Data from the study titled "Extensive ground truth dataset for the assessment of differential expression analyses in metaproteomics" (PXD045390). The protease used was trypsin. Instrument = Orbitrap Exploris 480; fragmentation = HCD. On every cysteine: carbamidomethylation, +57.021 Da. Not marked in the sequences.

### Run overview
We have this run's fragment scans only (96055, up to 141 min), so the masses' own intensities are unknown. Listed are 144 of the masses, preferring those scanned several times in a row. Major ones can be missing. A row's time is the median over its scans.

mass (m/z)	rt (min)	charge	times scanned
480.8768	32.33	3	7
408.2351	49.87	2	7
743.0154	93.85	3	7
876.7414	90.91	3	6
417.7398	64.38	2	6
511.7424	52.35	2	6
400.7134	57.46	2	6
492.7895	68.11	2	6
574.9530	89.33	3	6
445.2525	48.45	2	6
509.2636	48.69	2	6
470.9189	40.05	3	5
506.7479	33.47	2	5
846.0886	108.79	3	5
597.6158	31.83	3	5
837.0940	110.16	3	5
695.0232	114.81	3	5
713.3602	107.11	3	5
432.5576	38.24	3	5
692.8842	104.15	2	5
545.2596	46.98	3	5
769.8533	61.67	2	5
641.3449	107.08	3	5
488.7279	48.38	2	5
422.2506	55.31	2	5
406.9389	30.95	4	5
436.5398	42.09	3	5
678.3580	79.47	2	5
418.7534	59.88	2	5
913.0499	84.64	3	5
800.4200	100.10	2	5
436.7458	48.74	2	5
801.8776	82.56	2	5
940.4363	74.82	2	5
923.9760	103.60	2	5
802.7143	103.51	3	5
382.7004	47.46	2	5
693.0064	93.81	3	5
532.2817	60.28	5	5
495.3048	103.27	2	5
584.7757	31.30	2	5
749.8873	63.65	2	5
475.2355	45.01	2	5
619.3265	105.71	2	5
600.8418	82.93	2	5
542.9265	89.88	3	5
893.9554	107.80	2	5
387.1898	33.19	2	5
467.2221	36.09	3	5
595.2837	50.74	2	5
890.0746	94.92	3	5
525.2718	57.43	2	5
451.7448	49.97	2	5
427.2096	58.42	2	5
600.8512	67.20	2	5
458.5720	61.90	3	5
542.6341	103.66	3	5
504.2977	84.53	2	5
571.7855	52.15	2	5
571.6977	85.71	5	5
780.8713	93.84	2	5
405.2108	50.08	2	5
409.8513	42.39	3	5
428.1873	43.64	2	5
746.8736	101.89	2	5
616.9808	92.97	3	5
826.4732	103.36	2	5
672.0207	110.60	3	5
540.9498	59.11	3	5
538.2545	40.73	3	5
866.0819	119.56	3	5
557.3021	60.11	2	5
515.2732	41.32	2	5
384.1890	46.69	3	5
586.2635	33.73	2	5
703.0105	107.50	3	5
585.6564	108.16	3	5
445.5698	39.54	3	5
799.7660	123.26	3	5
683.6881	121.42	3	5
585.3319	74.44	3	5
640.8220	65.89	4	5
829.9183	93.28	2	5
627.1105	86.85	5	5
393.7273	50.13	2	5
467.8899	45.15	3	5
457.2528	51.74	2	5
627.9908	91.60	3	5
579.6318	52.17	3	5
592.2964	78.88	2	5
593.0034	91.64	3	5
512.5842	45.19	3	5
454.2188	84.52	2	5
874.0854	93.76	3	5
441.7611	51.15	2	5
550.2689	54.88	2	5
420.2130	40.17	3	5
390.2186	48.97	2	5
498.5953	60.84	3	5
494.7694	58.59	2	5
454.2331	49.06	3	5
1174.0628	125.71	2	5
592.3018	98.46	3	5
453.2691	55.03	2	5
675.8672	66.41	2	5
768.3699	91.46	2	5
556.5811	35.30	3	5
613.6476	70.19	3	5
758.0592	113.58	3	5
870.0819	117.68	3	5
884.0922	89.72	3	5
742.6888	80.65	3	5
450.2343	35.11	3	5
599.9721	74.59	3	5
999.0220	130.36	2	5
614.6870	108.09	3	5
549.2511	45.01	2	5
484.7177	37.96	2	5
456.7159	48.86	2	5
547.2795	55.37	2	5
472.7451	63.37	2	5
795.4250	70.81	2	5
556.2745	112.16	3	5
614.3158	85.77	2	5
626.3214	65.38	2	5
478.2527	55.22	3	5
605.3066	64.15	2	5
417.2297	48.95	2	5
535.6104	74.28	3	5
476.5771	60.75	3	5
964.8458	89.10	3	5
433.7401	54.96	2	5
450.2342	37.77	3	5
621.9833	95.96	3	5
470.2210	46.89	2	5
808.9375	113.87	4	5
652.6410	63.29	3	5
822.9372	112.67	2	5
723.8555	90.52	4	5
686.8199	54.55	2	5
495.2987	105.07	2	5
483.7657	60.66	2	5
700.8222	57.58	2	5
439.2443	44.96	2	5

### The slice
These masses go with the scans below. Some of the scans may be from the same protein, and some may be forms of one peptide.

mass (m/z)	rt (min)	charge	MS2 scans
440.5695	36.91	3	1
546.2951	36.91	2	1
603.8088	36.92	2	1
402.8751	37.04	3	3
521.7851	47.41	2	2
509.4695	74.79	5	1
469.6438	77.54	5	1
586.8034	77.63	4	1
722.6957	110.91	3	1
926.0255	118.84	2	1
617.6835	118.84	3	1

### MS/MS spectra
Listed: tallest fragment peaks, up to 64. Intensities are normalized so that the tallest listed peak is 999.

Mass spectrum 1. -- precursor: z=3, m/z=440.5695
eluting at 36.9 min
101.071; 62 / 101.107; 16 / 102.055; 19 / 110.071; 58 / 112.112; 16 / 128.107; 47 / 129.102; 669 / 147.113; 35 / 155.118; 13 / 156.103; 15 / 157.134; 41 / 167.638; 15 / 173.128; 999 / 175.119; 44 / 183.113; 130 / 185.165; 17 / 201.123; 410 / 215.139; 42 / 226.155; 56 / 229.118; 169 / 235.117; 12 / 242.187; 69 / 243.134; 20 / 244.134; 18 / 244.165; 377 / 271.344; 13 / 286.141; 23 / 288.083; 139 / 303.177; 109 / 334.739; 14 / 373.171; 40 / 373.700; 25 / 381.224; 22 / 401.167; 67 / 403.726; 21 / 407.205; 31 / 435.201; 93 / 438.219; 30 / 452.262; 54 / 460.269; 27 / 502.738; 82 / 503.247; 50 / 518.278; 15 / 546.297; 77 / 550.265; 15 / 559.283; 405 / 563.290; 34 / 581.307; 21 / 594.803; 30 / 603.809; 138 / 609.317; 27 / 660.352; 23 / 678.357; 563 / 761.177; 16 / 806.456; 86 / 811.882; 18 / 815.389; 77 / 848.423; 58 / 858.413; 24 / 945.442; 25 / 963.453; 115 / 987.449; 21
Peptide call: LDGDIKPEAHPK
Estimated confidence: very high, 99%
Not ruled out: none found
Source protein: Thiamine-phosphate pyrophosphorylase like protein (thiE2, Q1MC02, Rhizobium johnstonii)
Fragment ions: 129.10 is y1-H2O, 678.36 is y6, 201.12 is a2, 244.17 is y2, 229.12 is b2, 288.08 is DGD internal, 603.81 is y11^2, 435.20 is PEAH internal, 806.46 is y7, 546.30 is y10^2, 401.17 is b4, 110.07 is imm. H, 226.16 is y2-H2O, 452.26 is y4, 373.17 is a4, 147.11 is y1, 563.29 is y5-H2O, 594.80 is y11-H2O^2, 460.27 is y8^2, 286.14 is b3, 660.35 is y6-H2O, 381.22 is y3, 581.31 is y5, 403.73 is y7^2, 102.06 is imm. E, 101.11 is imm. K

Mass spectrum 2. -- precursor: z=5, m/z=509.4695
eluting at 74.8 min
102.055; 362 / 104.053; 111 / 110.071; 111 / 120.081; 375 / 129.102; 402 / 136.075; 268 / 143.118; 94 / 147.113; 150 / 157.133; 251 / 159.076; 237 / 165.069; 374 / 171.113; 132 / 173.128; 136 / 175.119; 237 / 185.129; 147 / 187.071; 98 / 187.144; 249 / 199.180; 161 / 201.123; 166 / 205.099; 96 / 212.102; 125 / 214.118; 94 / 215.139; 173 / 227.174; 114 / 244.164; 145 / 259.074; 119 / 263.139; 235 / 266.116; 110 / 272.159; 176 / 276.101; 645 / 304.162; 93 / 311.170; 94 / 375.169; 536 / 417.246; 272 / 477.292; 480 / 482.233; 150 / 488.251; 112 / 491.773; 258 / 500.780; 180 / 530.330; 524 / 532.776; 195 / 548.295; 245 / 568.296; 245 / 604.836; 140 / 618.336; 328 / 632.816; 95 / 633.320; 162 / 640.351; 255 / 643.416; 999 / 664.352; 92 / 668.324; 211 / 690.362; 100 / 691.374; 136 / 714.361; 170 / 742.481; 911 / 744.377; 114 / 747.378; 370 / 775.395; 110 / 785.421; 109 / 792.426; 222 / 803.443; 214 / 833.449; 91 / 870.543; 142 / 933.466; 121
Peptide call: AKADGLHLSGNAEALSEAIDKHAPK
Estimated confidence: high, 90%
Not ruled out: none found
Source protein: Thiamine-phosphate pyrophosphorylase like protein (thiE2, Q1MC02, Rhizobium johnstonii)
Fragment ions: 129.10 is y1-H2O, 102.06 is imm. E, 640.35 is y12^2, 568.30 is b12^2, 548.30 is y10^2, 668.32 is b14^2, 532.78 is b11^2, 147.11 is y1, 244.16 is y2, 604.84 is y11^2, 933.47 is b10-NH3, 110.07 is imm. H, 632.82 is b13^2
Probable co-eluting peptide: M(+15.99)QVILLER (2+, m/z 509.29): 175.12 is y1, 276.10 is b2, 304.16 is y2, 375.17 is b3, 417.25 is y3, 488.25 is b4, 530.33 is y4, 643.42 is y5, 742.48 is y6, 870.54 is y7

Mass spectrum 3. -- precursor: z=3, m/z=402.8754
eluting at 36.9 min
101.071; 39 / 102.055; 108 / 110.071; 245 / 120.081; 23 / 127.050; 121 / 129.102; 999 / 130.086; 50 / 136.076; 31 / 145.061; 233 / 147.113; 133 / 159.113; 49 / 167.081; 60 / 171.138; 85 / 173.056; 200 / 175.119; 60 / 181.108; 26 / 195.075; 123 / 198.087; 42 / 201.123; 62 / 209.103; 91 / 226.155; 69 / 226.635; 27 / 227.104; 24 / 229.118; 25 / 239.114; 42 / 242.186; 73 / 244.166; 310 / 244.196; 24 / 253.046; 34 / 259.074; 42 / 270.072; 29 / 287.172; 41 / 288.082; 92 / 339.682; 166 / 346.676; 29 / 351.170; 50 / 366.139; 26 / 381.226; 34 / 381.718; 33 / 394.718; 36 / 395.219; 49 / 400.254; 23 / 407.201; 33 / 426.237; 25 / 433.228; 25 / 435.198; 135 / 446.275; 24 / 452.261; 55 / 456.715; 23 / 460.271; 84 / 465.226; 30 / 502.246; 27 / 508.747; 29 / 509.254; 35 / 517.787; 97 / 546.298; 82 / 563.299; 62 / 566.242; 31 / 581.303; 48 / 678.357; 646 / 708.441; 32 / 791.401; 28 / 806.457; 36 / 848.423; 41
Relative to scan 1, this peptide measures about 113.08 Da lighter. The peaks in common include scan 1's y2, y3, y4, y5, y6, y7, y8^2 and y10^2. Moved by the same mass: scan 1's b3 to 173.06 (b2 here), b4 to 288.08 (b3 here).
Peptide call: DGDIKPEAHPK
Estimated confidence: very high, 99%
Not ruled out: none found
Source protein: Thiamine-phosphate pyrophosphorylase like protein (thiE2, Q1MC02, Rhizobium johnstonii)
Fragment ions: 129.10 is y1-H2O, 678.36 is y6, 244.17 is y2, 110.07 is imm. H, 145.06 is a2, 173.06 is b2, 339.68 is y6^2, 435.20 is PEAH internal, 147.11 is y1, 102.06 is imm. E, 517.79 is y9^2, 288.08 is b3, 209.10 is AH internal, 460.27 is y8^2, 546.30 is y10^2, 242.19 is IK internal, 226.16 is y2-H2O, 201.12 is DI-CO internal, 563.30 is y5-H2O, 452.26 is y4, 130.09 is y1-NH3, 395.22 is y7-NH3^2, 581.30 is y5, 806.46 is y7, 381.23 is y3, 270.07 is b3-H2O, 226.64 is y4^2, 181.11 is AH-CO internal, 229.12 is DI internal, 426.24 is KPEA internal, 227.10 is PE internal

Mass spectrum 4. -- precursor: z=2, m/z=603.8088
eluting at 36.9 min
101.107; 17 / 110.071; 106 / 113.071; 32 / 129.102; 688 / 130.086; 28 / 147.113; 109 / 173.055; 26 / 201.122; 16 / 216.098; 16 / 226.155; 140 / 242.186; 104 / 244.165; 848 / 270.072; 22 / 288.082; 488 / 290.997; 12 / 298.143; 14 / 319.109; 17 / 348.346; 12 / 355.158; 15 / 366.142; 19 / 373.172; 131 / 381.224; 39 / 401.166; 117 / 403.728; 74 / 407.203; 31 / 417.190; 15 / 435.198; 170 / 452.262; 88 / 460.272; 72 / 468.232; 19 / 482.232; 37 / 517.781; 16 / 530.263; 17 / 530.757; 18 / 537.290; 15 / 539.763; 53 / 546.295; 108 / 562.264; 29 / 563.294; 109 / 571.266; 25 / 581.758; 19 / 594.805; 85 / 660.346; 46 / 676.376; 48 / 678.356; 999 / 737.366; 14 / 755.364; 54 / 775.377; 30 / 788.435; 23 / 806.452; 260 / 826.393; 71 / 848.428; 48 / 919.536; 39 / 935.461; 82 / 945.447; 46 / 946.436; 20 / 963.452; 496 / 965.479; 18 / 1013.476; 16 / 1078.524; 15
The same neutral mass as scan 3, in a different charge state and at about the same time. Shared peaks include that scan's y2, y3, y4, y6, y7, y8^2, y9^2 and y10^2.
Peptide call: DGDIKPEAHPK
Estimated confidence: very high, 99%
Not ruled out: none found
Source protein: Thiamine-phosphate pyrophosphorylase like protein (thiE2, Q1MC02, Rhizobium johnstonii)
Fragment ions: 678.36 is y6, 244.17 is y2, 129.10 is y1-H2O, 963.45 is b9, 288.08 is b3, 806.45 is y7, 435.20 is PEAH internal, 226.16 is y2-H2O, 373.17 is a4, 401.17 is b4, 147.11 is y1, 563.29 is y5-H2O, 546.30 is y10^2, 110.07 is imm. H, 242.19 is IK internal, 452.26 is y4, 594.81 is precursor-H2O^2, 935.46 is a9, 403.73 is y7^2, 460.27 is y8^2, 826.39 is b8, 945.45 is b9-H2O, 660.35 is y6-H2O, 381.22 is y3, 919.54 is y8, 482.23 is b9^2, 130.09 is y1-NH3, 173.06 is b2, 788.44 is y7-H2O, 270.07 is b3-H2O, 530.76 is b10^2, 101.11 is imm. K, 517.78 is y9^2, 537.29 is y10-H2O^2

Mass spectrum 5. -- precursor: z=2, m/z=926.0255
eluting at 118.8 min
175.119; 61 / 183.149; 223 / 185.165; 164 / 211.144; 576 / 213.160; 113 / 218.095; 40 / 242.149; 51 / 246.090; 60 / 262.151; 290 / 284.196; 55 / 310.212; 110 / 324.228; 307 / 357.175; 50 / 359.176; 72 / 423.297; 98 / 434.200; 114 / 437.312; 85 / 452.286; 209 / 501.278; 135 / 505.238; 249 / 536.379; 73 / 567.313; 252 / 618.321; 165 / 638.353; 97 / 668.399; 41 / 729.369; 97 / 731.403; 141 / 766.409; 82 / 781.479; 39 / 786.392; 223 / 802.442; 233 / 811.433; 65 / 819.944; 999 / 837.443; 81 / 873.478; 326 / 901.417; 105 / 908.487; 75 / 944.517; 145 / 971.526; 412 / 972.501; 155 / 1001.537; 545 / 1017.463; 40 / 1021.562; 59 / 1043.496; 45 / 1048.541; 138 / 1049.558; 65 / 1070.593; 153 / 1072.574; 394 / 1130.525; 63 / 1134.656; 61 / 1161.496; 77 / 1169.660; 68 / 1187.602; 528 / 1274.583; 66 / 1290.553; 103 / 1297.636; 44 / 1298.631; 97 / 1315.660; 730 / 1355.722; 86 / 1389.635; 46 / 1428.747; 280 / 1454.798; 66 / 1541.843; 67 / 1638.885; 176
Peptide call: LVPLIQDAGAAALIAGDSR
Estimated confidence: very high, 99%
Not ruled out: none found
Source protein: Thiamine-phosphate pyrophosphorylase like protein (thiE2, Q1MC02, Rhizobium johnstonii)
Fragment ions: 819.94 is y17^2, 1315.66 is y14, 211.14 is PL internal, 1001.54 is y11, 1187.60 is y13, 1072.57 is y12, 873.48 is y9, 324.23 is PLI internal, 262.15 is y2, 1428.75 is y15, 567.31 is PLIQD internal, 505.24 is y5, 802.44 is y8, 183.15 is PL-CO internal, 452.29 is PLIQ internal, 1638.89 is y17, 618.32 is y6, 185.17 is a2, 944.52 is y10, 731.40 is y7, 434.20 is y4, 213.16 is b2, 310.21 is b3, 423.30 is b4, 1298.63 is y14-NH3, 638.35 is PLIQDA internal, 536.38 is b5, 811.43 is y17-NH3^2, 175.12 is y1, 242.15 is IQ internal, 357.18 is IQD internal
Probable co-eluting peptide: NMITGAAQMDGAILVCSAADGPMPQTR (3+, m/z 926.10): 246.09 is b2, 359.18 is b3, 501.28 is y4, 729.37 is y6, 786.39 is y7, 901.42 is y8, 1043.50 is y10, 1130.53 is y11, 1161.50 is b12, 1274.58 is b13, 1290.55 is y12

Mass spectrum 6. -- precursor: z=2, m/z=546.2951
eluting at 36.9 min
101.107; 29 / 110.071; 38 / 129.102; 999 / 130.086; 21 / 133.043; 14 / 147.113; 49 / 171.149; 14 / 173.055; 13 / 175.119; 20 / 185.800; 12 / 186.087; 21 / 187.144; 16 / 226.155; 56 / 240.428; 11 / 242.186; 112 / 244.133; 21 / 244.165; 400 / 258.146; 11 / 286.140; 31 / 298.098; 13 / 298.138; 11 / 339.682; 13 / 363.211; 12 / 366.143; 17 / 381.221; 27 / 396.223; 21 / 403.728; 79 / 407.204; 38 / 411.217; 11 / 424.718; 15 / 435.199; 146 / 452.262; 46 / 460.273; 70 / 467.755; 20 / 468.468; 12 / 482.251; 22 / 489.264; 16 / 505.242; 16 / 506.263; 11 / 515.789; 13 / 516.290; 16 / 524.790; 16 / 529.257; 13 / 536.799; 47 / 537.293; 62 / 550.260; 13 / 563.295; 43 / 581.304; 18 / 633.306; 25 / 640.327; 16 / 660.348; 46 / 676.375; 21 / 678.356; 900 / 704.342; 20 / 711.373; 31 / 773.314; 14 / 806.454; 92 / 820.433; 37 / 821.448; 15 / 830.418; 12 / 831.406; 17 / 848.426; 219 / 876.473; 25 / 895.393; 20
Compared with scan 4, the neutral mass is about 115.03 Da lighter. The peaks in common include scan 4's y1, y2, y3, y4, y6, y7, y7^2 and y8^2. Shifted by that mass, divided by the ion's charge: that scan's b3 to 173.06 (b2 here), b4 to 286.14 (b3 here), b8 to 711.37 (b7 here), b9 to 848.43 (b8 here), b9^2 to 424.72 (b8^2 here).
Peptide call: GDIKPEAHPK
Estimated confidence: very high, 99%
Not ruled out: none found
Source protein: Thiamine-phosphate pyrophosphorylase like protein (thiE2, Q1MC02, Rhizobium johnstonii)
Fragment ions: 129.10 is y1-H2O, 678.36 is y6, 244.17 is y2, 848.43 is b8, 435.20 is PEAH internal, 242.19 is IK internal, 806.45 is y7, 403.73 is y7^2, 460.27 is y8^2, 537.29 is precursor-H2O^2, 226.16 is y2-H2O, 147.11 is y1, 660.35 is y6-H2O, 452.26 is y4, 563.30 is y5-H2O, 110.07 is imm. H, 820.43 is a8, 711.37 is b7, 286.14 is b3, 101.11 is imm. K, 381.22 is y3, 130.09 is y1-NH3, 396.22 is b4-H2O, 581.30 is y5, 831.41 is b8-NH3, 640.33 is b6, 424.72 is b8^2, 339.68 is y6^2, 173.06 is b2, 830.42 is b8-H2O, 363.21 is y3-H2O, 258.15 is a3, 298.14 is PEA internal

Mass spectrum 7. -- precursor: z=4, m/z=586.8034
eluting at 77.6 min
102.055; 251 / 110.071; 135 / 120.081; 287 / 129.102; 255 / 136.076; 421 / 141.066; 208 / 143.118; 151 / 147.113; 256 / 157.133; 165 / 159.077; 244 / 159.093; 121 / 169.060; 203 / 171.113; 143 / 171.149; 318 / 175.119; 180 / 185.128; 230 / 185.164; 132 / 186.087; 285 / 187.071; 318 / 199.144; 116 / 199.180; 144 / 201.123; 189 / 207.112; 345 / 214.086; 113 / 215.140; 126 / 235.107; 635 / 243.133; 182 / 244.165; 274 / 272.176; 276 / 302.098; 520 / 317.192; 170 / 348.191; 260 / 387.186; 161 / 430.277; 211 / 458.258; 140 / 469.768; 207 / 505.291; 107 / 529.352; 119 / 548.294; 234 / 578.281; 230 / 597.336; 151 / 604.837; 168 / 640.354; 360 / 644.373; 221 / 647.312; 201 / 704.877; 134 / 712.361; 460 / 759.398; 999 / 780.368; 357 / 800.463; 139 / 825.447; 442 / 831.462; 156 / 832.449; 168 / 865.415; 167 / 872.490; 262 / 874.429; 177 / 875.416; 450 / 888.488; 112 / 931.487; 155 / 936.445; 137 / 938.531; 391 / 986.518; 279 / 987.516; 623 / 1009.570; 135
Relative to scan 2, the neutral mass is about 199.13 Da lighter. Recurring here: scan 2's y1, y2, y10^2, y11^2 and y12^2.
Peptide call: ADGLHLSGNAEALSEAIDKHAPK
Estimated confidence: high, 90%
Not ruled out: none found
Source protein: Thiamine-phosphate pyrophosphorylase like protein (thiE2, Q1MC02, Rhizobium johnstonii)
Fragment ions: 640.35 is y12^2, 187.07 is b2, 244.17 is y2, 348.19 is y6^2, 147.11 is y1, 129.10 is y1-H2O, 102.06 is imm. E, 159.08 is a2, 548.29 is y10^2, 169.06 is b2-H2O, 604.84 is y11^2, 865.42 is b9, 936.45 is b10, 110.07 is imm. H, 704.88 is y13^2
Probable co-eluting peptide: ADDIDDVIAAR (2+, m/z 587.29): 175.12 is y1, 302.10 is b3, 317.19 is y3, 430.28 is y4, 644.37 is y6, 759.40 is y7, 987.52 is y9

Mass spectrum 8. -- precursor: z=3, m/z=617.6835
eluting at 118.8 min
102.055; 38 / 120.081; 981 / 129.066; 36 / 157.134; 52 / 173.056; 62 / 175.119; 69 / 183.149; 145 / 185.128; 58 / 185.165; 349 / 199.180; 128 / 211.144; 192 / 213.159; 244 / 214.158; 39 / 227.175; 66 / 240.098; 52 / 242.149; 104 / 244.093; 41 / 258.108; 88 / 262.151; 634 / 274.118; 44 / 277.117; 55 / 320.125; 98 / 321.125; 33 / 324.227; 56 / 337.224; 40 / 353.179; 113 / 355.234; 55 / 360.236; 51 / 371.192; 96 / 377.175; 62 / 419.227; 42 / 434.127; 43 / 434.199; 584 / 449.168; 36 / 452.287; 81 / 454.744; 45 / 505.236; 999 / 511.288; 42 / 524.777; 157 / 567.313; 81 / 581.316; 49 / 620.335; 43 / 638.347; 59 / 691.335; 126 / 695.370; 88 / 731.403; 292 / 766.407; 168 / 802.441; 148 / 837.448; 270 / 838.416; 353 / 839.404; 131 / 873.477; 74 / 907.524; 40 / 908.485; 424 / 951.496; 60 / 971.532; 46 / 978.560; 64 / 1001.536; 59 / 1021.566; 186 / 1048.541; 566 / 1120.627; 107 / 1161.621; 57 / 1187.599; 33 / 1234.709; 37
Same neutral mass as scan 5, in a different charge state and at about the same time. The peaks in common include scan 5's y2, y4, y5, y7, y8, y9, y11 and y13.
Peptide call: LVPLIQDAGAAALIAGDSR
Estimated confidence: very high, 99%
Not ruled out: none found
Source protein: Thiamine-phosphate pyrophosphorylase like protein (thiE2, Q1MC02, Rhizobium johnstonii)
Fragment ions: 505.24 is y5, 262.15 is y2, 434.20 is y4, 185.17 is a2, 731.40 is y7, 213.16 is b2, 802.44 is y8, 1120.63 is b12, 242.15 is IAG internal, 567.31 is PLIQD internal, 452.29 is PLIQ internal, 873.48 is y9, 175.12 is y1, 978.56 is b10, 377.18 is y3, 638.35 is PLIQDA internal, 1001.54 is y11, 324.23 is PLI internal, 355.23 is LIQ internal, 244.09 is DAG internal, 907.52 is b9, 1187.60 is y13
Probable co-eluting peptide: DGFEQLLPIFSEDGKR (3+, m/z 617.65): 173.06 is b2, 320.13 is b3, 360.24 is y3, 449.17 is b4, 691.34 is y6, 1048.54 is y9, 1161.62 is y10

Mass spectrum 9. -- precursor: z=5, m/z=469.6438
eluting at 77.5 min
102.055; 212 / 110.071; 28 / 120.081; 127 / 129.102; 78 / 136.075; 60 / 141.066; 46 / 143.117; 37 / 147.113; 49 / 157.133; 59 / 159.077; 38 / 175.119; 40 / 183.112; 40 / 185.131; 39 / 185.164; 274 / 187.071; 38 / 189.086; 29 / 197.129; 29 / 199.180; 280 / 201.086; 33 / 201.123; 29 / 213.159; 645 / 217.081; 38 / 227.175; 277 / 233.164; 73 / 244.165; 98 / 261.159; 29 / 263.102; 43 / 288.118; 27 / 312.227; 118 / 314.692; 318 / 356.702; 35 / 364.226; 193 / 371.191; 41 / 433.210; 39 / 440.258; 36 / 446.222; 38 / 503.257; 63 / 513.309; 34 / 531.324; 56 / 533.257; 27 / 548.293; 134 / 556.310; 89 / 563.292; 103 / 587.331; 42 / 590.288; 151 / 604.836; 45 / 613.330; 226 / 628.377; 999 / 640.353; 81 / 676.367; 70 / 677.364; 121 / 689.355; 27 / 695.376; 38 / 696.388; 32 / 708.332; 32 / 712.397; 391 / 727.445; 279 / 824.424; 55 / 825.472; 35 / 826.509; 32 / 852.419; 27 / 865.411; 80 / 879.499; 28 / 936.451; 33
The same neutral mass as scan 7, at another charge and at about the same time. Shared peaks include scan 7's b2, b9, b10, y1, y2, y10^2, y11^2 and y12^2.
Peptide call: ADGLHLSGNAEALSEAIDKHAPK
Estimated confidence: high, 90%
Not ruled out: none found
Source protein: Thiamine-phosphate pyrophosphorylase like protein (thiE2, Q1MC02, Rhizobium johnstonii)
Fragment ions: 102.06 is imm. E, 548.29 is y10^2, 677.36 is y6-H2O, 244.17 is y2, 640.35 is y12^2, 865.41 is b9, 129.10 is y1-H2O, 147.11 is y1, 604.84 is y11^2, 433.21 is b9^2, 695.38 is y6, 187.07 is b2, 159.08 is a2, 440.26 is y8^2, 936.45 is b10, 110.07 is imm. H, 879.50 is y8, 533.26 is b11^2
Probable co-eluting peptide: LVVPGVTVR (2+, m/z 470.30): 175.12 is y1, 213.16 is b2, 312.23 is b3, 531.32 is y5, 628.38 is y6, 727.45 is y7, 826.51 is y8

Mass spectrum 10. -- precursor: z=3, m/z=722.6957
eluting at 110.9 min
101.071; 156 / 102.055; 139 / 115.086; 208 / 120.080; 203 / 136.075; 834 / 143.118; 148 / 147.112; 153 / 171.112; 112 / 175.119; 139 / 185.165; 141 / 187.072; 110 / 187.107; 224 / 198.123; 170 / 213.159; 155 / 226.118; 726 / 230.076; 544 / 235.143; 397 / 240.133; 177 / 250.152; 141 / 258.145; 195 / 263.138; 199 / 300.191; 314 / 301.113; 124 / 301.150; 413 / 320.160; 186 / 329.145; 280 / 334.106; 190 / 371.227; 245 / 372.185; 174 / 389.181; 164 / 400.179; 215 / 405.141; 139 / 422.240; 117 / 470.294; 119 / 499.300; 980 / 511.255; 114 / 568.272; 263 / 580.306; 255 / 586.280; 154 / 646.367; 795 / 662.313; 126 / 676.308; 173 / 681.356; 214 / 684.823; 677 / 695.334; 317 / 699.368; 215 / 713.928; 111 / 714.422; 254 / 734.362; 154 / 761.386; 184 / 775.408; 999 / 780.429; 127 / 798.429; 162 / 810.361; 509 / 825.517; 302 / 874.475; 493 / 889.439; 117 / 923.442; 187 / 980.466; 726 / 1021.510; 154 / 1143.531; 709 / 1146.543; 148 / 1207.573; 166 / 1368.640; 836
Peptide call: GGDVASVIVPQYGLDDGTFQK
Estimated confidence: very high, 99%
Not ruled out: none found
Source protein: Thiamine-phosphate pyrophosphorylase like protein (thiE2, Q1MC02, Rhizobium johnstonii)
Fragment ions: 1368.64 is y12, 136.08 is imm. Y, 226.12 is PQ internal, 980.47 is y9, 1143.53 is y10, 684.82 is y12^2, 230.08 is b3, 810.36 is y7, 301.15 is a4, 695.33 is y6, 300.19 is SVI internal, 329.15 is b4, 568.27 is b7-H2O, 580.31 is y5, 371.23 is ASVI internal, 187.11 is SV internal, 699.37 is b8, 400.18 is b5, 681.36 is b8-H2O, 120.08 is imm. F, 258.15 is y2-NH3, 923.44 is y8, 372.19 is a5, 676.31 is y12-NH3^2, 198.12 is PQ-CO internal, 389.18 is PQY internal, 798.43 is b9, 101.07 is imm. Q, 213.16 is VI internal, 734.36 is y13^2, 586.28 is b7, 147.11 is y1, 143.12 is VA-CO internal, 185.17 is VI-CO internal, 780.43 is b9-H2O, 422.24 is y3, 171.11 is VA internal

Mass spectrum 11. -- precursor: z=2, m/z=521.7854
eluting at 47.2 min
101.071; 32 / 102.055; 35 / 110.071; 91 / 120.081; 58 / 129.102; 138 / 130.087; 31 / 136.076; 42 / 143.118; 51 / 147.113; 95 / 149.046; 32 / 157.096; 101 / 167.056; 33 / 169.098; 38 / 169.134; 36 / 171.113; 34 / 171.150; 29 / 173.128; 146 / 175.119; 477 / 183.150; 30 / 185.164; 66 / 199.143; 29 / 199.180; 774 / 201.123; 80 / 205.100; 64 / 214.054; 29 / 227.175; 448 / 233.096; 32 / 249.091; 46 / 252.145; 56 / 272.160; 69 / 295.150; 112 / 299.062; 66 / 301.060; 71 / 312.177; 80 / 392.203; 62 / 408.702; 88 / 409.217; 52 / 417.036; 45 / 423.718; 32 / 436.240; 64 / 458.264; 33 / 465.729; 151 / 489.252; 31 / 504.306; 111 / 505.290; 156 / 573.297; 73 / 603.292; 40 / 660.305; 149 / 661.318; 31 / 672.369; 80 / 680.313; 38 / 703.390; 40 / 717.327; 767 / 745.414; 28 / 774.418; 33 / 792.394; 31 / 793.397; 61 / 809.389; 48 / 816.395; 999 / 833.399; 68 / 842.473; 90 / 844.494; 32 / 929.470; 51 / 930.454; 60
Peptide call: LIVGGGNAADR
Estimated confidence: very high, 99%
Not ruled out: none found
Source protein: Thiamine-phosphate pyrophosphorylase like protein (thiE2, Q1MC02, Rhizobium johnstonii)
Fragment ions: 816.40 is y9, 199.18 is a2, 717.33 is y8, 175.12 is y1, 227.18 is b2, 660.31 is y7, 129.10 is VG-CO internal, 157.10 is VG internal, 408.70 is y9^2

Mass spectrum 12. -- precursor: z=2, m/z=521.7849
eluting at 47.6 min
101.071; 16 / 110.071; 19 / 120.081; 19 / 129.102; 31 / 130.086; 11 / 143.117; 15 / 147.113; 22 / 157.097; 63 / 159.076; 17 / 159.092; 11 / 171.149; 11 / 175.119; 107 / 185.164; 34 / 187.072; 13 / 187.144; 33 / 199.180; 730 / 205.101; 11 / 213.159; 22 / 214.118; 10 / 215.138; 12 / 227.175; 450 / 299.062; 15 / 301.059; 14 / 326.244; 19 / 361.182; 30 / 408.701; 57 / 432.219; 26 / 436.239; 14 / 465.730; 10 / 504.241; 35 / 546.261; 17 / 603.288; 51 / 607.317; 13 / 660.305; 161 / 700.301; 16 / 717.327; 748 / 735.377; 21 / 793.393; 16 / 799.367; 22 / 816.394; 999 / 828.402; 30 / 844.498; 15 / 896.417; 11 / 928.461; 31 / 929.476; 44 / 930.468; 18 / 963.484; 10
The same precursor as scan 11 and at about the same time. Shared peaks include scan 11's b2, y1, y7, y8, y9 and y9^2.
Peptide call: LIVGGGNAADR
Estimated confidence: very high, 99%
Not ruled out: none found
Source protein: Thiamine-phosphate pyrophosphorylase like protein (thiE2, Q1MC02, Rhizobium johnstonii)
Fragment ions: 816.39 is y9, 717.33 is y8, 199.18 is a2, 227.18 is b2, 660.31 is y7, 175.12 is y1, 157.10 is VG internal, 408.70 is y9^2, 603.29 is y6, 929.48 is y10, 129.10 is VG-CO internal, 361.18 is y3, 432.22 is y4, 799.37 is y9-NH3, 326.24 is b3, 546.26 is y5, 159.08 is AD-CO internal, 700.30 is y8-NH3, 187.07 is AD internal, 214.12 is VGG internal
Probable co-eluting peptide: VLHEGAQIDVGGNEK (3+, m/z 522.60): 147.11 is y1, 213.16 is b2, 504.24 is y5, 607.32 is b6, 735.38 is b7, 963.48 is b9

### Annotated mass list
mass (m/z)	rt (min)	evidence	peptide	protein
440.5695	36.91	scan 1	LDGDIKPEAHPK	thiE2
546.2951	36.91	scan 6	GDIKPEAHPK	thiE2
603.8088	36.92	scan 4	DGDIKPEAHPK	thiE2
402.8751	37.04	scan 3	DGDIKPEAHPK	thiE2
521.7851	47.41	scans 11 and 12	LIVGGGNAADR	thiE2
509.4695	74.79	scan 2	AKADGLHLSGNAEALSEAIDKHAPK	thiE2
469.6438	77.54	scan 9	ADGLHLSGNAEALSEAIDKHAPK	thiE2
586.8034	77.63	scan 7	ADGLHLSGNAEALSEAIDKHAPK	thiE2
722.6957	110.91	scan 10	GGDVASVIVPQYGLDDGTFQK	thiE2
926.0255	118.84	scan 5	LVPLIQDAGAAALIAGDSR	thiE2
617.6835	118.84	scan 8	LVPLIQDAGAAALIAGDSR	thiE2

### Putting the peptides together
- Scans 1, 2, 3, 4, 5, 6, 7, 8, 9, 10, 11 and 12: 8 peptides of Thiamine-phosphate pyrophosphorylase like protein (thiE2, Q1MC02, Rhizobium johnstonii). These scans cover residues 33-53, 58-76, 81-116 and 135-146 of its 217 residues.